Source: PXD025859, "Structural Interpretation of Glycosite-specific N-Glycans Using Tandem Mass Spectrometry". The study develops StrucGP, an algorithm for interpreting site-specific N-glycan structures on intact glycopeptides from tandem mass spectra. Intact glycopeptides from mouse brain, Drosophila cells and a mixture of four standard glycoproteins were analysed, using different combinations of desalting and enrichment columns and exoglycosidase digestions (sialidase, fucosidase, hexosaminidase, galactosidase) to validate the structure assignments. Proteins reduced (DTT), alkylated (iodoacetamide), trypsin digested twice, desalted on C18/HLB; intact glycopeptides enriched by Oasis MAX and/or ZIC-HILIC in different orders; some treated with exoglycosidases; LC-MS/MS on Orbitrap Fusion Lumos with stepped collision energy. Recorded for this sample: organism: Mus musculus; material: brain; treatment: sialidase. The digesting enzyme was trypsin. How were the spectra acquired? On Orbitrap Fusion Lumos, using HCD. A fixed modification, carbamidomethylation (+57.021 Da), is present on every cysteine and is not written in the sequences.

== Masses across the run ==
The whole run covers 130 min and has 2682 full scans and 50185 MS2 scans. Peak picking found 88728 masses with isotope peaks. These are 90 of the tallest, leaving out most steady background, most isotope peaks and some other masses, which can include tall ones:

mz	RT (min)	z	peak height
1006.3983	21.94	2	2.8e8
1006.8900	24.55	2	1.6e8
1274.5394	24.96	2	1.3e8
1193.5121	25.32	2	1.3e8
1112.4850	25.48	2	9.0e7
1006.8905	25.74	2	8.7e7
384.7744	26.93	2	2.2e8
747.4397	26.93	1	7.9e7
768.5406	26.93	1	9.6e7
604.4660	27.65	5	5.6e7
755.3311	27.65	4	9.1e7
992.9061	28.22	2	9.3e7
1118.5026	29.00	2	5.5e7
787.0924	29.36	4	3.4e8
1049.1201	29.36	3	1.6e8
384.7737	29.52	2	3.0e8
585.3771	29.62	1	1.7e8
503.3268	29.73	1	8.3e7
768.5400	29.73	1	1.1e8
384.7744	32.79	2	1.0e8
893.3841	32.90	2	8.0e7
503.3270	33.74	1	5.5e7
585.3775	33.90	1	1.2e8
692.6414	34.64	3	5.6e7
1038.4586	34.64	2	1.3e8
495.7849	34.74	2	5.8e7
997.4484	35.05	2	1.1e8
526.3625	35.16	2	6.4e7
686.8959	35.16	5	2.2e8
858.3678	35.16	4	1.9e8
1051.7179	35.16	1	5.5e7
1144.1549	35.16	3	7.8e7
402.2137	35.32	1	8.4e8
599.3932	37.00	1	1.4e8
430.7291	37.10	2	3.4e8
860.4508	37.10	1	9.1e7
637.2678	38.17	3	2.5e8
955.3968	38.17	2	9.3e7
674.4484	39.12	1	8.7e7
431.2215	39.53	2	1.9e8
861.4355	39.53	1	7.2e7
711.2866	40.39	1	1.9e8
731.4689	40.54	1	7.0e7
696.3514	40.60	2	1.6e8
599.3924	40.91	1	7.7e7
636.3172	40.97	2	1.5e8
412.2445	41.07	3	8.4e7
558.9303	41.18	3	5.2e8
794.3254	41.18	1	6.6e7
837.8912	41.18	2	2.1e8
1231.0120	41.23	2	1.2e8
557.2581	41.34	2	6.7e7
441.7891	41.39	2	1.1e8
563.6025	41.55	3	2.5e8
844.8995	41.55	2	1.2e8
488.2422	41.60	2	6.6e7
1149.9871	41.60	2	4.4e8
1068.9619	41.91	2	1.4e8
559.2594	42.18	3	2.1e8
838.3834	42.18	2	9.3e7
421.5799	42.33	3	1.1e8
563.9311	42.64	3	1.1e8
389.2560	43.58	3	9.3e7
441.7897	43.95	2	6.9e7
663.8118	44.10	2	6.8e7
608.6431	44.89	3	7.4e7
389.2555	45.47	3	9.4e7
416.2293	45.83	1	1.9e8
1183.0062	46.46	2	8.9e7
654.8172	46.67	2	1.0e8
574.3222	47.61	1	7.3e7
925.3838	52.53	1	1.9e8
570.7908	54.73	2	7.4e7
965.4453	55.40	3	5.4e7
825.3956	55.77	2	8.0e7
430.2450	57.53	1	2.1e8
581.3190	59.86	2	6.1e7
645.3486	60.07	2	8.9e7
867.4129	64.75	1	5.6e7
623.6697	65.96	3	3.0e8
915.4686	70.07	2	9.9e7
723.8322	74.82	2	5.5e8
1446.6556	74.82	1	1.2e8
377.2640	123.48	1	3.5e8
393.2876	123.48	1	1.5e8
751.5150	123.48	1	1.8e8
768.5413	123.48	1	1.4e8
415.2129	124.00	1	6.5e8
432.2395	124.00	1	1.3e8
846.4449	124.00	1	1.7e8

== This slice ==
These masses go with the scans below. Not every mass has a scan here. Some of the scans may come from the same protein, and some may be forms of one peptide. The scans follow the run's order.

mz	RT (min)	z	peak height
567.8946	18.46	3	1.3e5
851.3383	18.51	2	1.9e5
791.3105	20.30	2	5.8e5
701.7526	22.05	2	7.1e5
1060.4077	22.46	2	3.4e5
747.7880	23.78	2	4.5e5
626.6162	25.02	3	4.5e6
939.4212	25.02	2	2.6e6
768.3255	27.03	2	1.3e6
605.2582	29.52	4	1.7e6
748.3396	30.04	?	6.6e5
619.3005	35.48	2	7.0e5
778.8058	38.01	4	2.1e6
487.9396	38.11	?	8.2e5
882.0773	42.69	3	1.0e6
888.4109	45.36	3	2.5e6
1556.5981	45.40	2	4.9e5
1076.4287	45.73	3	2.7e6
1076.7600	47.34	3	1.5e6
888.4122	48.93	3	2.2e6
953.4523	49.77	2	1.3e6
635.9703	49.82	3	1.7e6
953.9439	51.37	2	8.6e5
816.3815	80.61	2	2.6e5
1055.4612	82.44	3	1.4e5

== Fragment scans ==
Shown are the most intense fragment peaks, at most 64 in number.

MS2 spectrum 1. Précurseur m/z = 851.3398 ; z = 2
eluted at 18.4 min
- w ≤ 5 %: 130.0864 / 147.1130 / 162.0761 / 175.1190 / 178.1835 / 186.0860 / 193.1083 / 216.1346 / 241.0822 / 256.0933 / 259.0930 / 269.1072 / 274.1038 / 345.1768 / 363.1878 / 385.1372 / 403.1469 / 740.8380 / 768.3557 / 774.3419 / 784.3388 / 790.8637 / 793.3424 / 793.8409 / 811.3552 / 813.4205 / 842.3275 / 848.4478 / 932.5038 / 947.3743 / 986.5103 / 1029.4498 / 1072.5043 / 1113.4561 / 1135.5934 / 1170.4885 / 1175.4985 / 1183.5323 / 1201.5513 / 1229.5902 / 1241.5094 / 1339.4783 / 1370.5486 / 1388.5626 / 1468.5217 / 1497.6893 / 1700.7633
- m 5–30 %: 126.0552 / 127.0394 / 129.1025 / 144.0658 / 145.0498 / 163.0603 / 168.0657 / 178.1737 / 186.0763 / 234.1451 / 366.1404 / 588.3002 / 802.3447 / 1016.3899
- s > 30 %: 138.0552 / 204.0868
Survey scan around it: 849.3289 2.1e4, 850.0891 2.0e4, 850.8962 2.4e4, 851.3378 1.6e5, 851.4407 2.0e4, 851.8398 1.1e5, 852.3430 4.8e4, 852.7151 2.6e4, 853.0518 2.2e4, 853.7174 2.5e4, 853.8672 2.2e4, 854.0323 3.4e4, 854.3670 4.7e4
Peptide call: GSEEEGSDRS[+79.9663]PQESK, probability 99%
Protein: Neurofilament medium polypeptide (Nefm, P08553)
What each peak is: y1+ (147.1130), y2+ (234.1451), y3+ (363.1878), y5+ (588.3002), y9+ (1113.4561), y10+ (1170.4885), b3+ (274.1038), b4+ (403.1469), b9+ (947.3743), b12+ (1339.4783), b13+ (1468.5217), y1-H2O+ (129.1025), y1-NH3+ (130.0864), y2-H2O+ (216.1346), y3-H2O+ (345.1768), y7-H3PO4+ (813.4205), y10-H3PO4+ (1072.5043), y11-H3PO4+ (1201.5513), b3-H2O+ (256.0933), b4-H2O+ (385.1372), b10-H3PO4+ (1016.3899), b12-H3PO4+ (1241.5094), b13-H3PO4+ (1370.5486), prec-H3PO4++ (802.3447), prec-H2O++ (842.3275)

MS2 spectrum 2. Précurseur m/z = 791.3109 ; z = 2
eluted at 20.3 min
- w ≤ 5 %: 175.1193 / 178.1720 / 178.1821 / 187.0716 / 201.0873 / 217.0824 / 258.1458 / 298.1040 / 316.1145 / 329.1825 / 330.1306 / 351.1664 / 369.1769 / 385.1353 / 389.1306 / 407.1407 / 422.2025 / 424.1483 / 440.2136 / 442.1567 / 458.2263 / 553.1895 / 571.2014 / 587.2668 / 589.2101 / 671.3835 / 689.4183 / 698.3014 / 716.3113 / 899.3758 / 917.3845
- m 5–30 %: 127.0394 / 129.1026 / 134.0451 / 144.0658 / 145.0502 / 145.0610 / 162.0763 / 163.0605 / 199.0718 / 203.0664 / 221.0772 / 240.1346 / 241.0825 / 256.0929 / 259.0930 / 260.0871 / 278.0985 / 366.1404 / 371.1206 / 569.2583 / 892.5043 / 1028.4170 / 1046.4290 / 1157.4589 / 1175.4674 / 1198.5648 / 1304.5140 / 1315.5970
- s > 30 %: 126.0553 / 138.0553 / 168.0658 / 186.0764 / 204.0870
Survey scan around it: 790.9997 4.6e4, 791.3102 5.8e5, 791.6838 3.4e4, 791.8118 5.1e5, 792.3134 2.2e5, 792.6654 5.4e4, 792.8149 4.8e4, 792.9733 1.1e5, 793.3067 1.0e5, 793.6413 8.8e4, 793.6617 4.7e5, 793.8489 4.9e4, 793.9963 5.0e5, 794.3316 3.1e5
Peptide call: EKAEEEGGSEEEGSD, probability 99%
Protein: Neurofilament medium polypeptide (Nefm, P08553)
What each peak is: y1+ (134.0451), y2+ (221.0772), y3+ (278.0985), y4+ (407.1407), b2+ (258.1458), b3+ (329.1825), b4+ (458.2263), b5+ (587.2668), b6+ (716.3113), b9+ (917.3845), b10+ (1046.4290), b11+ (1175.4674), b12+ (1304.5140), y2-H2O+ (203.0664), y3-H2O+ (260.0871), y4-H2O+ (389.1306), b2-H2O+ (240.1346), b4-H2O+ (440.2136), b5-H2O+ (569.2583), b6-H2O+ (698.3014), b9-H2O+ (899.3758), b10-H2O+ (1028.4170), b11-H2O+ (1157.4589), EEG-H2O internal (298.1040), EEG internal (316.1145), AEE internal (330.1306)

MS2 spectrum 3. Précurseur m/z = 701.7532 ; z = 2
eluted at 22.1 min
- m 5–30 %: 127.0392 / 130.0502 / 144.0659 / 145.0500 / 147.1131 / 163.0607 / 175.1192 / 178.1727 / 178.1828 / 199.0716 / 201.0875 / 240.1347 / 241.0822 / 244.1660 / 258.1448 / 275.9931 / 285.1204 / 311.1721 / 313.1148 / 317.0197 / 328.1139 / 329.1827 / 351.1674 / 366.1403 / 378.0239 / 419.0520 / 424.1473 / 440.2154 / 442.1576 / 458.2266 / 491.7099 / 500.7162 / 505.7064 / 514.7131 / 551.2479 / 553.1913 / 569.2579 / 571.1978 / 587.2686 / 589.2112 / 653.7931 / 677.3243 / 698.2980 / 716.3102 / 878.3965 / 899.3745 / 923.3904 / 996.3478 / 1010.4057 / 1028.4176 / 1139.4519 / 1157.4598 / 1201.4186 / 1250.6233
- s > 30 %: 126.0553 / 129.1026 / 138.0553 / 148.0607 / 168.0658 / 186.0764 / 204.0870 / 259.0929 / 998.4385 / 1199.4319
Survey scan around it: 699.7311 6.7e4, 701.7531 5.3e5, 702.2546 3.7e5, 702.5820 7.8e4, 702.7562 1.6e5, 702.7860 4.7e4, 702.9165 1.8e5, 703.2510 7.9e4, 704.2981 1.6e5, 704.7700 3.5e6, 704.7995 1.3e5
Compared with scan 2, this peptide measures about 179.12 Da lighter. Recurring here: scan 2's b2+, b3+, b4+, b5+ and b6+.
Peptide call: EKAEEEGGS[+79.9663]EEE, probability 99%
Protein: Neurofilament medium polypeptide (Nefm, P08553)
What each peak is: y1+ (148.0607), b2+ (258.1448), b3+ (329.1827), b4+ (458.2266), b5+ (587.2686), b6+ (716.3102), y1-H2O+ (130.0502), y2-H2O+ (259.0929), y6-H3PO4+ (589.2112), b2-H2O+ (240.1347), b3-H2O+ (311.1721), b4-H2O+ (440.2154), b5-H2O+ (569.2579), b6-H2O+ (698.2980), b9-H3PO4+ (899.3745), b10-H3PO4+ (1028.4176), b10-H3PO4++ (514.7131), b11-H3PO4+ (1157.4598)

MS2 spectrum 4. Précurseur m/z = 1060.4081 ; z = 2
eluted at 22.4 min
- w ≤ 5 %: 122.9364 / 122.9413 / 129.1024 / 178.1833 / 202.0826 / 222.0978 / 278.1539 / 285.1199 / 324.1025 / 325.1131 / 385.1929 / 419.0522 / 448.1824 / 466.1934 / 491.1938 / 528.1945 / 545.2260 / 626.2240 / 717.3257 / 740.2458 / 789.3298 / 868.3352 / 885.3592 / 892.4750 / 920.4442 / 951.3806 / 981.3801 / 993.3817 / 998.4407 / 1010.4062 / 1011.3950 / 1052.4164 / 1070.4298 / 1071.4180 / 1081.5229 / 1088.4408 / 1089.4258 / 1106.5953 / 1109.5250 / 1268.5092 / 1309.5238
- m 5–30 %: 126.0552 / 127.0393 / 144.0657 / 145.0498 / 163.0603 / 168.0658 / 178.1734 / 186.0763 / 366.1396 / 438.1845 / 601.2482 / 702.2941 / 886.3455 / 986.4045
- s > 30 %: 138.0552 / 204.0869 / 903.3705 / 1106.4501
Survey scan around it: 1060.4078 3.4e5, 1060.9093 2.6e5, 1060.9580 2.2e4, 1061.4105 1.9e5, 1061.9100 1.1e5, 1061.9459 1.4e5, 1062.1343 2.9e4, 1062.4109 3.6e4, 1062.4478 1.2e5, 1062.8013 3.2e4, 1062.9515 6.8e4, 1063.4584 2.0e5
Peptide call: NSTYCMK with an N-glycan of about 1216 Da, composition not settled, probability 90%
Protein: Interleukin-1 receptor accessory protein-like 1 (Il1rapl1, P59823) (or a close relative)
What each peak is: y2+ (278.1539), y3+ (438.1845), y4+ (601.2482), y5+ (702.2941), y6+ (789.3298), b2+ (202.0826), b4+ (466.1934), b5+ (626.2240), y1-H2O+ (129.1024), b3-H2O+ (285.1199), b4-H2O+ (448.1824), b6-NH3+ (740.2458), HexNAc fragment (138.0552), HexNAc fragment (144.0657), HexNAc-2H2O (168.0658), HexNAc-H2O (186.0763), HexNAc (204.0869), HexHexNAc (366.1396), Hex2HexNAc (528.1945), Y0+ (903.3705), Y1+ (1106.4501), Y2+ (1309.5238), YC internal (324.1025)

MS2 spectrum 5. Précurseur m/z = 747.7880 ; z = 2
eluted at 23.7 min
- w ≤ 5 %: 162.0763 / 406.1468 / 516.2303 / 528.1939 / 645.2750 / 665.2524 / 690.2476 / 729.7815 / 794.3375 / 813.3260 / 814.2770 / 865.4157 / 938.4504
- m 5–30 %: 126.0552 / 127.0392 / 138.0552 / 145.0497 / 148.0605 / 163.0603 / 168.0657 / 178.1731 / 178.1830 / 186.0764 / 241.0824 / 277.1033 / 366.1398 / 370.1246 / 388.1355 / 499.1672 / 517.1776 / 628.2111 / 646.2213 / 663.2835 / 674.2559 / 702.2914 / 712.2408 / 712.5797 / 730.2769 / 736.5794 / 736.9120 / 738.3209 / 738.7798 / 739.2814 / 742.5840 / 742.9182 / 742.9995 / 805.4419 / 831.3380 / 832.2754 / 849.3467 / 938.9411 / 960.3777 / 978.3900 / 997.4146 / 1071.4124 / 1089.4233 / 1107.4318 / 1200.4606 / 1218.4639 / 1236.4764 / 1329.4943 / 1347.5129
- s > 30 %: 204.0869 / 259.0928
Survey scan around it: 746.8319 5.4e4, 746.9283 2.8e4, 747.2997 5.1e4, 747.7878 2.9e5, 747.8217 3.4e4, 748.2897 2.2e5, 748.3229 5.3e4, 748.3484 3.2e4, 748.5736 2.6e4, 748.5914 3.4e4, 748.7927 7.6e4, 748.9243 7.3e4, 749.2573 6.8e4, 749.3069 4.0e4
Peptide call: EEEEEGEKEEEE, probability 99%
Protein: Neurofilament medium polypeptide (Nefm, P08553)
What each peak is: y1+ (148.0605), y2+ (277.1033), y3+ (406.1468), y5+ (663.2835), y7+ (849.3467), y8+ (978.3900), y9+ (1107.4318), y10+ (1236.4764), b2+ (259.0928), b3+ (388.1355), b4+ (517.1776), b5+ (646.2213), b8+ (960.3777), b9+ (1089.4233), b10+ (1218.4639), b11+ (1347.5129), b11++ (674.2559), y5-H2O+ (645.2750), y7-H2O+ (831.3380), b2-H2O+ (241.0824), b3-H2O+ (370.1246), b4-H2O+ (499.1672), b5-H2O+ (628.2111), b7-H2O+ (814.2770), b9-H2O+ (1071.4124), b10-H2O+ (1200.4606), b11-H2O+ (1329.4943), b11-H2O++ (665.2524), prec-H2O++ (738.7798), EKEE internal (516.2303), prec-H2O++ isotope (739.2814)

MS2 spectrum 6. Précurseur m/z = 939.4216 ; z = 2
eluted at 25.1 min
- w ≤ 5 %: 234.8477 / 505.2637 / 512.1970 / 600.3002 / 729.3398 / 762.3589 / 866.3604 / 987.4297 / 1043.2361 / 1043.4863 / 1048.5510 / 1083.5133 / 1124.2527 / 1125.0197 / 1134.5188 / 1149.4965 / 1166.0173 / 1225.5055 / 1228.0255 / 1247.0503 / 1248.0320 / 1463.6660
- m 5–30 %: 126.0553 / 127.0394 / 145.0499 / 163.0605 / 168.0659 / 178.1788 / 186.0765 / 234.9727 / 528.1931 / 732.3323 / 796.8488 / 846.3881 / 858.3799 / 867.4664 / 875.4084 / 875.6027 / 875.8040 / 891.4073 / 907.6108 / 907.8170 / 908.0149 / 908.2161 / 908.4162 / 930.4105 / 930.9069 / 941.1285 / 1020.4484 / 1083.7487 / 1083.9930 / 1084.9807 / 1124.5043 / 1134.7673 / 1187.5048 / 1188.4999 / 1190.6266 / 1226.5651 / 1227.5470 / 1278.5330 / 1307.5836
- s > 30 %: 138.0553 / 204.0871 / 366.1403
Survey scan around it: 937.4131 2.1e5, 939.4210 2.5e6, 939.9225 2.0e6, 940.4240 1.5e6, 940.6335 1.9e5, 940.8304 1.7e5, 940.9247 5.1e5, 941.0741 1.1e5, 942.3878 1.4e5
Peptide call: GEVEGKEEEEQETQEK, probability 99%
Protein: Neurofilament medium polypeptide (Nefm, P08553)
What each peak is: y4+ (505.2637), y6+ (762.3589), y7+ (891.4073), y8+ (1020.4484), y9+ (1149.4965), y10+ (1278.5330), y12+ (1463.6660), y12++ (732.3323), y13++ (796.8488), y14++ (846.3881), b6+ (600.3002), b7+ (729.3398), b8+ (858.3799), b9+ (987.4297), b15++ (866.3604), prec-H2O++ (930.4105), prec-NH3++ (930.9069)

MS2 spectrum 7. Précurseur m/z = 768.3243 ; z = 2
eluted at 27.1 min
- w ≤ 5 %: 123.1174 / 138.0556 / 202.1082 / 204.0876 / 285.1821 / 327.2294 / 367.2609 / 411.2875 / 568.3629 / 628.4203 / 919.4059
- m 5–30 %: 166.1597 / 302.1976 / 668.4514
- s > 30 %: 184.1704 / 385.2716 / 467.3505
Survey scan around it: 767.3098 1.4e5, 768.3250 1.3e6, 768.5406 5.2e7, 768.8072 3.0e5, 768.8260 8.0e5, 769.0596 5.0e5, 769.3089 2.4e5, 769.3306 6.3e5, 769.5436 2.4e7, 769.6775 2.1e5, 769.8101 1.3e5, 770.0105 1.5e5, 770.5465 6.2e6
Peptide call: GETEAEGEGEEAEAK, probability 50%
Protein: Neurofilament medium polypeptide (Nefm, P08553), if the peptide is right
What each peak is: y9+ (919.4059)

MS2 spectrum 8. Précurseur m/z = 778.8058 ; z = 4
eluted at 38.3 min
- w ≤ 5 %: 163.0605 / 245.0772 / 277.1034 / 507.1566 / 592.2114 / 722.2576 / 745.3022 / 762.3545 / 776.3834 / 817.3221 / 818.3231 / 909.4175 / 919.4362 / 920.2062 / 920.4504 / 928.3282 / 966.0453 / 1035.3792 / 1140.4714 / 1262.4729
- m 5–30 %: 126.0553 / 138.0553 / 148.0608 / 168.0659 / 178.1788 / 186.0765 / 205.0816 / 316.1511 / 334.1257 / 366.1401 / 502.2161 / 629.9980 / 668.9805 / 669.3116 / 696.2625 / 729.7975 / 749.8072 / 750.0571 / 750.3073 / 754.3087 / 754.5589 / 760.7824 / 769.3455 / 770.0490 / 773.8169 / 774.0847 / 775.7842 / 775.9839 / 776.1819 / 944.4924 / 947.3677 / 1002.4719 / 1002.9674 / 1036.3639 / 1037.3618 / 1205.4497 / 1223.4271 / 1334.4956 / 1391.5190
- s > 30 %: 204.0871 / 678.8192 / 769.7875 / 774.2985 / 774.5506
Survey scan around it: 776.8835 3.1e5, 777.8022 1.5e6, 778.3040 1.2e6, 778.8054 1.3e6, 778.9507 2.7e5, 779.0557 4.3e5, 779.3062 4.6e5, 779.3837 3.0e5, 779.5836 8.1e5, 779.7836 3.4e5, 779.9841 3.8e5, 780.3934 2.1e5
Peptide call: none found

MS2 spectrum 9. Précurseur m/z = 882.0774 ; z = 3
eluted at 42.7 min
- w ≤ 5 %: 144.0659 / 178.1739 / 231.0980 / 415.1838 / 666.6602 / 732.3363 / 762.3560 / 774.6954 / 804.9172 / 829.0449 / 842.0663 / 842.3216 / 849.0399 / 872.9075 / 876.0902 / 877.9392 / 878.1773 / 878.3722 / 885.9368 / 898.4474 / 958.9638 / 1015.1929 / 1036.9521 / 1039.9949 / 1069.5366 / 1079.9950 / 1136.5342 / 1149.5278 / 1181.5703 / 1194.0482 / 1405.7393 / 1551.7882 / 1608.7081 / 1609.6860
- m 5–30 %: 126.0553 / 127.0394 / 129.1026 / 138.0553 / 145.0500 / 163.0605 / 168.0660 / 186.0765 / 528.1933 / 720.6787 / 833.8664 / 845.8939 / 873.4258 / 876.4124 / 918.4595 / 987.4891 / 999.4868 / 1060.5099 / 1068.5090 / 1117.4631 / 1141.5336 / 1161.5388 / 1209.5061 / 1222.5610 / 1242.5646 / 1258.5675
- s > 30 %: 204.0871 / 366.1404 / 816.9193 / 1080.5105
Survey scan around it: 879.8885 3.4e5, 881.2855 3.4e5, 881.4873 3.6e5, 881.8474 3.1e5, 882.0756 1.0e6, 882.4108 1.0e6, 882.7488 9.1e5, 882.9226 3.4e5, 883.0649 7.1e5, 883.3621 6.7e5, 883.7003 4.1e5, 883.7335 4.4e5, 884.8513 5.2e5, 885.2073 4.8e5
Peptide call: KEDIAIN[-17.0265]GEVEGKEEEEQETQEK, probability 35%
Protein: Neurofilament medium polypeptide (Nefm, P08553), if the peptide is right
What each peak is: y6+ (762.3560), y12++ (732.3363), y19++ (1079.9950), y20++ (1136.5342), y21++ (1194.0482), y22++ (1258.5675), b11+ (1181.5703), y1-H2O+ (129.1026), prec-H2O+++ (876.0902), prec-NH3+++ (876.4124)

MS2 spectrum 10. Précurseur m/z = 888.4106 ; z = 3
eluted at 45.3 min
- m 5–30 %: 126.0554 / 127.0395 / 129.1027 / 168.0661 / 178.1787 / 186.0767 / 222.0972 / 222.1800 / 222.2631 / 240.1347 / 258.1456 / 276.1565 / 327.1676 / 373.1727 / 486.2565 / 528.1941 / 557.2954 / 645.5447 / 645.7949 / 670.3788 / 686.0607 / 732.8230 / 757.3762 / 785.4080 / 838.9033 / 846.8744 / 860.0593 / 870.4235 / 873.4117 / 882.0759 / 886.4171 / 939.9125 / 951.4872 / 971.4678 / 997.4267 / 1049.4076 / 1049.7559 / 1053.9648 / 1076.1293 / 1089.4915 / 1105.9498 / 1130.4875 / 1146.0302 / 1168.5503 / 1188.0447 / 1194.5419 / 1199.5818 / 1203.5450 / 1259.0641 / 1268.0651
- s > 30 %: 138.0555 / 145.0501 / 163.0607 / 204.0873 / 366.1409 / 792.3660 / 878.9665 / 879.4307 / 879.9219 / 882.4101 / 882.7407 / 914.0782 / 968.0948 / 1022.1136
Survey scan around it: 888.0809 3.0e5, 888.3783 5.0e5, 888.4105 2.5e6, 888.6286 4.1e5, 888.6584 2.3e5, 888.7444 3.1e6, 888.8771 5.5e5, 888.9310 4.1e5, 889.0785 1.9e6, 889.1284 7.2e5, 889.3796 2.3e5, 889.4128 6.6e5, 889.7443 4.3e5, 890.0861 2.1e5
Peptide call: KEDIAIN[+0.9840]GEVEGKEEEEQ[+0.9840]ETQEK, probability 55% / KEDIAIN[+0.9840]GEVEGKEEEEQETQ[+0.9840]EK, probability 40%
The site of the modification is ambiguous.
Protein: Neurofilament medium polypeptide (Nefm, P08553)
What each peak is for the leading candidate: y2+ (276.1565), y12++ (732.8230), y14++ (846.8744), y16++ (939.9125), y17++ (997.4267), y18++ (1053.9648), y19++ (1089.4915), y20++ (1146.0302), y21++ (1203.5450), y22++ (1268.0651), b2+ (258.1456), b3+ (373.1727), b4+ (486.2565), b5+ (557.2954), b6+ (670.3788), b7+ (785.4080), b9+ (971.4678), b11+ (1199.5818), b14++ (757.3762), b16++ (886.4171), b21++ (1194.5419), b22++ (1259.0641), y1-H2O+ (129.1027), b2-H2O+ (240.1347), prec-H2O+++ (882.4101), prec-NH3+++ (882.7407)

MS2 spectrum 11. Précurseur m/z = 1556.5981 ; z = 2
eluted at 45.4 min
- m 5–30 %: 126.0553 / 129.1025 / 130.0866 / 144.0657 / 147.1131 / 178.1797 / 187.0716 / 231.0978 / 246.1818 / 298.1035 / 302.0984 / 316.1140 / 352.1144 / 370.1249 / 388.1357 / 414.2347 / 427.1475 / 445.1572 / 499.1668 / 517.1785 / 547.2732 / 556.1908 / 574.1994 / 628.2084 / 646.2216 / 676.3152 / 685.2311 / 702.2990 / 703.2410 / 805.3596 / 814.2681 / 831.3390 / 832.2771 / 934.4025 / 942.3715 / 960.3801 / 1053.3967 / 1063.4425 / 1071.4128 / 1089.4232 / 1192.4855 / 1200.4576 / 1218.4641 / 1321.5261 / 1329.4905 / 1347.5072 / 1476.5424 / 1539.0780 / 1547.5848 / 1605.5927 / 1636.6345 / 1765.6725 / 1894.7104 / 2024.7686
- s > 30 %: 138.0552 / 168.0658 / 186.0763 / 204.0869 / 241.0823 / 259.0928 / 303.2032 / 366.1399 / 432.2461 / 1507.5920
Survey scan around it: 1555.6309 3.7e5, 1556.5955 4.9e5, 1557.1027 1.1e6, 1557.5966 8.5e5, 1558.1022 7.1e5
Relative to scan 5, this peptide measures about 1617.62 Da heavier. The peaks in common include scan 5's b2+, b3+, b4+, b5+, b8+, b9+, b10+ and b11+. Moved by the same mass: that scan's y1+ to 1765.6725 (y15+ here), y2+ to 1894.7104 (y16+ here).
Peptide call: EEEEEGEKEEEEEGQ[+0.9840]EEEEEEDEGVK, probability 98%
Protein: Neurofilament medium polypeptide (Nefm, P08553)
What each peak is: y1+ (147.1131), y2+ (246.1818), y3+ (303.2032), y4+ (432.2461), y5+ (547.2732), y6+ (676.3152), y7+ (805.3596), y8+ (934.4025), y9+ (1063.4425), y10+ (1192.4855), y11+ (1321.5261), y13+ (1507.5920), y14+ (1636.6345), y15+ (1765.6725), y16+ (1894.7104), b2+ (259.0928), b3+ (388.1357), b4+ (517.1785), b5+ (646.2216), b6+ (703.2410), b7+ (832.2771), b8+ (960.3801), b9+ (1089.4232), b10+ (1218.4641), b11+ (1347.5072), b12+ (1476.5424), b13+ (1605.5927), y1-H2O+ (129.1025), y1-NH3+ (130.0866), y4-H2O+ (414.2347), b2-H2O+ (241.0823), b3-H2O+ (370.1249), b4-H2O+ (499.1668), b5-H2O+ (628.2084), b6-H2O+ (685.2311), b7-H2O+ (814.2681), b8-H2O+ (942.3715), b9-H2O+ (1071.4128), b10-H2O+ (1200.4576), b11-H2O+ (1329.4905), a2+ (231.0978), prec-H2O++ (1547.5848), EG internal (187.0716), EEG-H2O internal (298.1035), DEG internal (302.0984), EEG internal (316.1140), EEEG internal (445.1572)

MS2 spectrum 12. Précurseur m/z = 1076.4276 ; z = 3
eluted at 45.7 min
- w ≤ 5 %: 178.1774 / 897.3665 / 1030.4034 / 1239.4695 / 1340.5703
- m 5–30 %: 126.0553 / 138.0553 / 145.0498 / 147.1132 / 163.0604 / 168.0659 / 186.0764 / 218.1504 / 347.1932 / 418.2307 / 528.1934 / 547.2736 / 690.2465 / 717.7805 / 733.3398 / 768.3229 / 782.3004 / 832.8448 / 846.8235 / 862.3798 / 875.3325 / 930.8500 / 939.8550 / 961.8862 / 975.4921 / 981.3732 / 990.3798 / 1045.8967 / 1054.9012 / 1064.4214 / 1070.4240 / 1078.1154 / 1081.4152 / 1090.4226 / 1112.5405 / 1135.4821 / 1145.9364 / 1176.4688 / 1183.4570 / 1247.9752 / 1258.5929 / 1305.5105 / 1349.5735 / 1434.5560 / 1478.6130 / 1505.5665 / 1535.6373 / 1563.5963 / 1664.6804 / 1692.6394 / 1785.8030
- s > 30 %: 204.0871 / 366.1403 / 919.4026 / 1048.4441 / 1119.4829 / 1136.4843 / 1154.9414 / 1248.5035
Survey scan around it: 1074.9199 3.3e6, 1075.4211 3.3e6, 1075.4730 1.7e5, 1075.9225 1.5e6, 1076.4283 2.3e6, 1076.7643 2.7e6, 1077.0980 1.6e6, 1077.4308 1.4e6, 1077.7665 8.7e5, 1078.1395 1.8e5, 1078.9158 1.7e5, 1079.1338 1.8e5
Peptide call: EGSSEKDEGEQEEEEGETEAEGEGEEAEAK, probability 99%
Protein: Neurofilament medium polypeptide (Nefm, P08553)
What each peak is: y1+ (147.1132), y2+ (218.1504), y3+ (347.1932), y4+ (418.2307), y5+ (547.2736), y7+ (733.3398), y8+ (862.3798), y9+ (919.4026), y10+ (1048.4441), y11+ (1119.4829), y13+ (1349.5735), y14+ (1478.6130), y15+ (1535.6373), y15++ (768.3229), y16+ (1664.6804), y16++ (832.8448), y17++ (897.3665), y18++ (961.8862), b11+ (1176.4688), b12+ (1305.5105), b13+ (1434.5560), b13++ (717.7805), b14+ (1563.5963), b14++ (782.3004), b15+ (1692.6394), b15++ (846.8235), b16++ (875.3325), b17++ (939.8550), b18++ (990.3798), b19++ (1054.9012), b20++ (1090.4226), b21++ (1154.9414), b22++ (1183.4570), b23++ (1247.9752), b28++ (1505.5665), b10-H2O+ (1030.4034), b17-H2O++ (930.8500), b18-H2O++ (981.3732), b19-H2O++ (1045.8967), b20-H2O++ (1081.4152), b21-H2O++ (1145.9364), b23-NH3++ (1239.4695), prec-H2O+++ (1070.4240)

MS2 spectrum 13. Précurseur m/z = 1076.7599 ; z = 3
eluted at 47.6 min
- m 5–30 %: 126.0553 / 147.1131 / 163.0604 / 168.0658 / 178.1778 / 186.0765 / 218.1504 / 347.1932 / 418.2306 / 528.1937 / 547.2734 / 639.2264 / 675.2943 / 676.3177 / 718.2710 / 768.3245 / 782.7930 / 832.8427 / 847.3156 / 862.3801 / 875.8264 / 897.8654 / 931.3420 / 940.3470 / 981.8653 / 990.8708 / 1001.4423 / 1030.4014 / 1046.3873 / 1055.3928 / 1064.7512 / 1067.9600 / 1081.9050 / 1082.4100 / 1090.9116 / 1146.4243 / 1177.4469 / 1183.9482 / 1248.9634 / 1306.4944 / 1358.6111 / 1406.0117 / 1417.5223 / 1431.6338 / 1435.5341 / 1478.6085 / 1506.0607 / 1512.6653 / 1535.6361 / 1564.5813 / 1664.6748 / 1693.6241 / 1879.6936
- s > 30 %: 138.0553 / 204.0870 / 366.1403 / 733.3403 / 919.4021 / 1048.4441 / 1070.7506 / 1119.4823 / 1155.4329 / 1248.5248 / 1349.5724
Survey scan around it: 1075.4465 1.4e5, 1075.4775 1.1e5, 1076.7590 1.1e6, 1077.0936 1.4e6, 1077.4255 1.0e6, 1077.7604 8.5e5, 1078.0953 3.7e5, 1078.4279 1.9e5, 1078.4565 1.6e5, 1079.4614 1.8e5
Against scan 12, this peptide measures about 1.00 Da heavier. The peaks in common include that scan's y10+, y11+, y13+, y14+, y15+, y15++, y16+ and y16++. Moved by the same mass, divided by the ion's charge: scan 12's b11+ to 1177.4469, b12+ to 1306.4944, b13+ to 1435.5341, b13++ to 718.2710, b14+ to 1564.5813.
Peptide call: EGSSEKDEGEQ[+0.9840]EEEEGETEAEGEGEEAEAK, probability 80%
Protein: Neurofilament medium polypeptide (Nefm, P08553), if the peptide is right
What each peak is: y1+ (147.1131), y2+ (218.1504), y3+ (347.1932), y4+ (418.2306), y5+ (547.2734), y6+ (676.3177), y7+ (733.3403), y8+ (862.3801), y9+ (919.4021), y10+ (1048.4441), y11+ (1119.4823), y12+ (1248.5248), y13+ (1349.5724), y13++ (675.2943), y14+ (1478.6085), y15+ (1535.6361), y15++ (768.3245), y16+ (1664.6748), y16++ (832.8427), b11+ (1177.4469), b12+ (1306.4944), b13+ (1435.5341), b13++ (718.2710), b14+ (1564.5813), b14++ (782.7930), b15+ (1693.6241), b15++ (847.3156), b16++ (875.8264), b17+ (1879.6936), b17++ (940.3470), b18++ (990.8708), b19++ (1055.3928), b20++ (1090.9116), b21++ (1155.4329), b22++ (1183.9482), b26++ (1406.0117), b28++ (1506.0607), b10-H2O+ (1030.4014), b13-H2O+ (1417.5223), b17-H2O++ (931.3420), b18-H2O++ (981.8653), b19-H2O++ (1046.3873), b20-H2O++ (1081.9050), b21-H2O++ (1146.4243), prec-H2O+++ (1070.7506), b20-H2O++ isotope (1082.4100)

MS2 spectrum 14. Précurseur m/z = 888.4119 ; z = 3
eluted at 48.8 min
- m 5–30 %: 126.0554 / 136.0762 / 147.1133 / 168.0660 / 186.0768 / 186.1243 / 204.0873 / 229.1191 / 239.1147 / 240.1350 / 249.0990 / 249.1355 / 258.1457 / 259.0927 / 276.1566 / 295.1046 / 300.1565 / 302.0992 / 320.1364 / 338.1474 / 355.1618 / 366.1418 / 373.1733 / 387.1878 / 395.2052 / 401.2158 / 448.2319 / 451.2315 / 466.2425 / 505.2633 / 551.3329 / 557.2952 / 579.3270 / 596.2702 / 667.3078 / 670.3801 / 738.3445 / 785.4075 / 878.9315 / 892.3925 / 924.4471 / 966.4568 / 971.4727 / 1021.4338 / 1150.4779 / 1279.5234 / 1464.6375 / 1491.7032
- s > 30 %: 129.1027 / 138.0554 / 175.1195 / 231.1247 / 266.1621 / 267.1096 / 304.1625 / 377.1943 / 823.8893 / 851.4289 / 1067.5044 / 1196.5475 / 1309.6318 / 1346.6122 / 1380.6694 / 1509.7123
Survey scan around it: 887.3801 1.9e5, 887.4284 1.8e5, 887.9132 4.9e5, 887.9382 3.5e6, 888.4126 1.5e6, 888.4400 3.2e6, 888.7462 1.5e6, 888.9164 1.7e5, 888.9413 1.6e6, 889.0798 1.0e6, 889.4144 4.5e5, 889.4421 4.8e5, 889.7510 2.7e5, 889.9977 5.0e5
Peptide call: KEDIAIN[+0.9840]GEVEGKEEEEQ[+0.9840]ETQEK, probability 85%
Protein: Neurofilament medium polypeptide (Nefm, P08553)
What each peak is: y1+ (147.1133), y2+ (276.1566), y4+ (505.2633), y7+ (892.3925), y8+ (1021.4338), y9+ (1150.4779), y10+ (1279.5234), y12+ (1464.6375), b2+ (258.1457), b3+ (373.1733), b5+ (557.2952), b6+ (670.3801), b7+ (785.4075), b9+ (971.4727), y1-H2O+ (129.1027), y3-NH3+ (387.1878), b2-H2O+ (240.1350), b3-H2O+ (355.1618)

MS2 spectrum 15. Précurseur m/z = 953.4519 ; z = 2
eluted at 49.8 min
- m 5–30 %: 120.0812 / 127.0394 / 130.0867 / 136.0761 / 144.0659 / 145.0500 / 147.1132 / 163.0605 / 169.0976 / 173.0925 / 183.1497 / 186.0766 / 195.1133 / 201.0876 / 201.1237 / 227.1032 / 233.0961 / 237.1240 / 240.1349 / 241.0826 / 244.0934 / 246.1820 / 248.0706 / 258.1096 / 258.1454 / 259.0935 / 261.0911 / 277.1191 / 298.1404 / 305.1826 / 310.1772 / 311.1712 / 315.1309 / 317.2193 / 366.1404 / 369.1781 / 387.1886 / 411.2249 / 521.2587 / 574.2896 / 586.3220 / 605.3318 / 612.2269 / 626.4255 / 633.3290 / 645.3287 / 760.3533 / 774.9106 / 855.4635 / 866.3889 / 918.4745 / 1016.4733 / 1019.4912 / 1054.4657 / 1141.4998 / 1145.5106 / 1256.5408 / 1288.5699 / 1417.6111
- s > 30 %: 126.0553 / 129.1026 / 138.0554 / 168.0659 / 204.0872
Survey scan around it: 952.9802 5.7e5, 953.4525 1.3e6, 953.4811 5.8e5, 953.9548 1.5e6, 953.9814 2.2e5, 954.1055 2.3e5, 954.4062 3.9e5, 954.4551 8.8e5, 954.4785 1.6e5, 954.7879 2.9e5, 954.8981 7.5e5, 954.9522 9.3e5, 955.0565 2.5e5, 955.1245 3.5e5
Peptide call: KEEFVQEGAQDAYTYK, probability 99%
Protein: Vesicular glutamate transporter 2 (Slc17a6, Q8BLE7)
What each peak is: y1+ (147.1132), y2+ (310.1772), y3+ (411.2249), y4+ (574.2896), y5+ (645.3287), y6+ (760.3533), y9+ (1016.4733), y10+ (1145.5106), b2+ (258.1454), b3+ (387.1886), b5+ (633.3290), y1-H2O+ (129.1026), y1-NH3+ (130.0867), y11-NH3+ (1256.5408), b2-H2O+ (240.1349), b3-H2O+ (369.1781), a5+ (605.3318), EGA internal (258.1096), QEG internal (315.1309), immonium F (120.0812), immonium Y (136.0761)

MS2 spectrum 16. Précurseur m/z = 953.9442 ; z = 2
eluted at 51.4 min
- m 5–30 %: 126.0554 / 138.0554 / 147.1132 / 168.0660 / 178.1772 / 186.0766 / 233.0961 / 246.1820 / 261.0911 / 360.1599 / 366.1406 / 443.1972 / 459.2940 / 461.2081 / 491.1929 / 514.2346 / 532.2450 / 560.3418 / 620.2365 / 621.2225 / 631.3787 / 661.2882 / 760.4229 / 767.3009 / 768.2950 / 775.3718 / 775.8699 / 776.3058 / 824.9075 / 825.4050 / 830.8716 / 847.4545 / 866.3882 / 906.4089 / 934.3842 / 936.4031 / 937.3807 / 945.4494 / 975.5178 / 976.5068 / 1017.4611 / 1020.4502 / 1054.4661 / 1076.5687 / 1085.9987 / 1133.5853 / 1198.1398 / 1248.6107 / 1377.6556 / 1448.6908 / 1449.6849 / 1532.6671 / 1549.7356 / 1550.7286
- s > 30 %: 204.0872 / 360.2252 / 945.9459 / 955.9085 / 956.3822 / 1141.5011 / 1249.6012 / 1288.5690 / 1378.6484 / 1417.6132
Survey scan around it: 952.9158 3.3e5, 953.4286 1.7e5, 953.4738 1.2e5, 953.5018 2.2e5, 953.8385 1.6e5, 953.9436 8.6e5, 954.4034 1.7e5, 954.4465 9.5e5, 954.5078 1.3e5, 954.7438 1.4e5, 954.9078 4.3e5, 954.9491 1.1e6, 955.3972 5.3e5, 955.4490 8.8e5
Peptide call: none found

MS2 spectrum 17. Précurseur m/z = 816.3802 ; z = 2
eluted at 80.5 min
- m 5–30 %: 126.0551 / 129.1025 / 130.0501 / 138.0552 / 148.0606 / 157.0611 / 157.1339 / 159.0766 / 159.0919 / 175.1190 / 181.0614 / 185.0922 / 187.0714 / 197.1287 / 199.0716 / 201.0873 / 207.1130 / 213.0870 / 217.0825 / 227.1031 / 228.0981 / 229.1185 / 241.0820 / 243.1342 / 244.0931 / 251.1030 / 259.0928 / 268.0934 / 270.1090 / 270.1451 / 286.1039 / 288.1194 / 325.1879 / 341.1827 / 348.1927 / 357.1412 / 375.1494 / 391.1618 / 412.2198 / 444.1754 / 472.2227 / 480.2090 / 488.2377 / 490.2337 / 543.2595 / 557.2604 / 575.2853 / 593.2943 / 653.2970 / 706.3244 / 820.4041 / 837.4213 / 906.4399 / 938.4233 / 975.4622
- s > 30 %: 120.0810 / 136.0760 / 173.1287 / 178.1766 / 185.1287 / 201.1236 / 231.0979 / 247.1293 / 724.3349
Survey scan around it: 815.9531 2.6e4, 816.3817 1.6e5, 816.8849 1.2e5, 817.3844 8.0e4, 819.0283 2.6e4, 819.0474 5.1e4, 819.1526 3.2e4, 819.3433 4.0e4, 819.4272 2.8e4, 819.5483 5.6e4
Peptide call: LAYSSAMLSSAESSLD, probability 90%
Protein: Neurofilament medium polypeptide (Nefm, P08553)
What each peak is: y2+ (247.1293), b2+ (185.1287), b3+ (348.1927), b6+ (593.2943), b7+ (724.3349), b8+ (837.4213), y2-H2O+ (229.1185), b6-H2O+ (575.2853), b7-H2O+ (706.3244), b9-H2O+ (906.4399), a2+ (157.1339), SAE-H2O internal (270.1090), SAE internal (288.1194), SSAE internal (375.1494), immonium Y (136.0760)

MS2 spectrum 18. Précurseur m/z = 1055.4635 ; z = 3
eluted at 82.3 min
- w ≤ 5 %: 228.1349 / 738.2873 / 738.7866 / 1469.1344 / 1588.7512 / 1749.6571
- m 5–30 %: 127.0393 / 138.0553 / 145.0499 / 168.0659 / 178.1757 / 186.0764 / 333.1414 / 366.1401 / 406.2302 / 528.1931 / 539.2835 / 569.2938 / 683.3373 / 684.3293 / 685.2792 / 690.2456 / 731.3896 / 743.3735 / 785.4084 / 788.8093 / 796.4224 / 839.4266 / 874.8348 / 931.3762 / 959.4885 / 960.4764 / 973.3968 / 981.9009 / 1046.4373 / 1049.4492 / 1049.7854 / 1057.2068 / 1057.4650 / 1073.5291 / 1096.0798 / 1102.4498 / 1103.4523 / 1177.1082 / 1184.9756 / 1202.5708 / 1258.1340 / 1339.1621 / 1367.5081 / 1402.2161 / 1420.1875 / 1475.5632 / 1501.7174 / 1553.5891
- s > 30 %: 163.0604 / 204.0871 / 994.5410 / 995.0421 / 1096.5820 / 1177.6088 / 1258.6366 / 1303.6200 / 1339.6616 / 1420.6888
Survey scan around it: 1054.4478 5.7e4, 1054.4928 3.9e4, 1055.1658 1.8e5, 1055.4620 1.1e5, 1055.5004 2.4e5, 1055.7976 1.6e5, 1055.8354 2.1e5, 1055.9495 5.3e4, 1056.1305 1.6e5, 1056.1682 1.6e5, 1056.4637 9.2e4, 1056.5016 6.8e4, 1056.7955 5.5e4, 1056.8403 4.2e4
Peptide call: not identified

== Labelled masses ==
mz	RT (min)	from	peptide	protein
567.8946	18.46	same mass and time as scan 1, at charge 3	GSEEEGSDRS[+79.9663]PQESK	Nefm
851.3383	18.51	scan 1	GSEEEGSDRS[+79.9663]PQESK	Nefm
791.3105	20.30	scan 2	EKAEEEGGSEEEGSD	Nefm
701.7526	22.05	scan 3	EKAEEEGGS[+79.9663]EEE	Nefm
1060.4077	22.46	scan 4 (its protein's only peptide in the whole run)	NSTYCMK with an N-glycan of about 1216 Da, composition not settled	Il1rapl1 (or a close relative) (rests on one peptide)
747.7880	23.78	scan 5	EEEEEGEKEEEE	Nefm
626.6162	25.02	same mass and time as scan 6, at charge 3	GEVEGKEEEEQETQEK	Nefm
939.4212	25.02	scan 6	GEVEGKEEEEQETQEK	Nefm
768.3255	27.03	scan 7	GETEAEGEGEEAEAK (uncertain)	Nefm, if the peptide is right
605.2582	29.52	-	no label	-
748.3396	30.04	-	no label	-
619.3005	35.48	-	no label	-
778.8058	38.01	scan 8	no label	-
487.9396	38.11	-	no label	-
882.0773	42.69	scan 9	KEDIAIN[-17.0265]GEVEGKEEEEQETQEK (only a guess)	Nefm, if the peptide is right
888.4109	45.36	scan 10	KEDIAIN[+0.9840]GEVEGKEEEEQ[+0.9840]ETQEK (site uncertain)	Nefm
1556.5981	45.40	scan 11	EEEEEGEKEEEEEGQ[+0.9840]EEEEEEDEGVK	Nefm
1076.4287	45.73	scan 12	EGSSEKDEGEQEEEEGETEAEGEGEEAEAK	Nefm
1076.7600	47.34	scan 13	EGSSEKDEGEQ[+0.9840]EEEEGETEAEGEGEEAEAK (uncertain)	Nefm, if the peptide is right
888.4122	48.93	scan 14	KEDIAIN[+0.9840]GEVEGKEEEEQ[+0.9840]ETQEK	Nefm
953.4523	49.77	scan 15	KEEFVQEGAQDAYTYK	Slc17a6
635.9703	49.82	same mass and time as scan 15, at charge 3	KEEFVQEGAQDAYTYK	Slc17a6
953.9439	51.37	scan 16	no label	-
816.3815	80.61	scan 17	LAYSSAMLSSAESSLD	Nefm
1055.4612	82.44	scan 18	no label	-

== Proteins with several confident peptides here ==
- Scans 1, 2, 3, 5, 6, 10, 11, 12, 14 and 17: 9 peptides of Neurofilament medium polypeptide (Nefm, P08553). These scans cover residues 61-76, 511-536, 548-577 and 707-751 of its 848 residues. Scans 7, 9 and 13 may belong here too.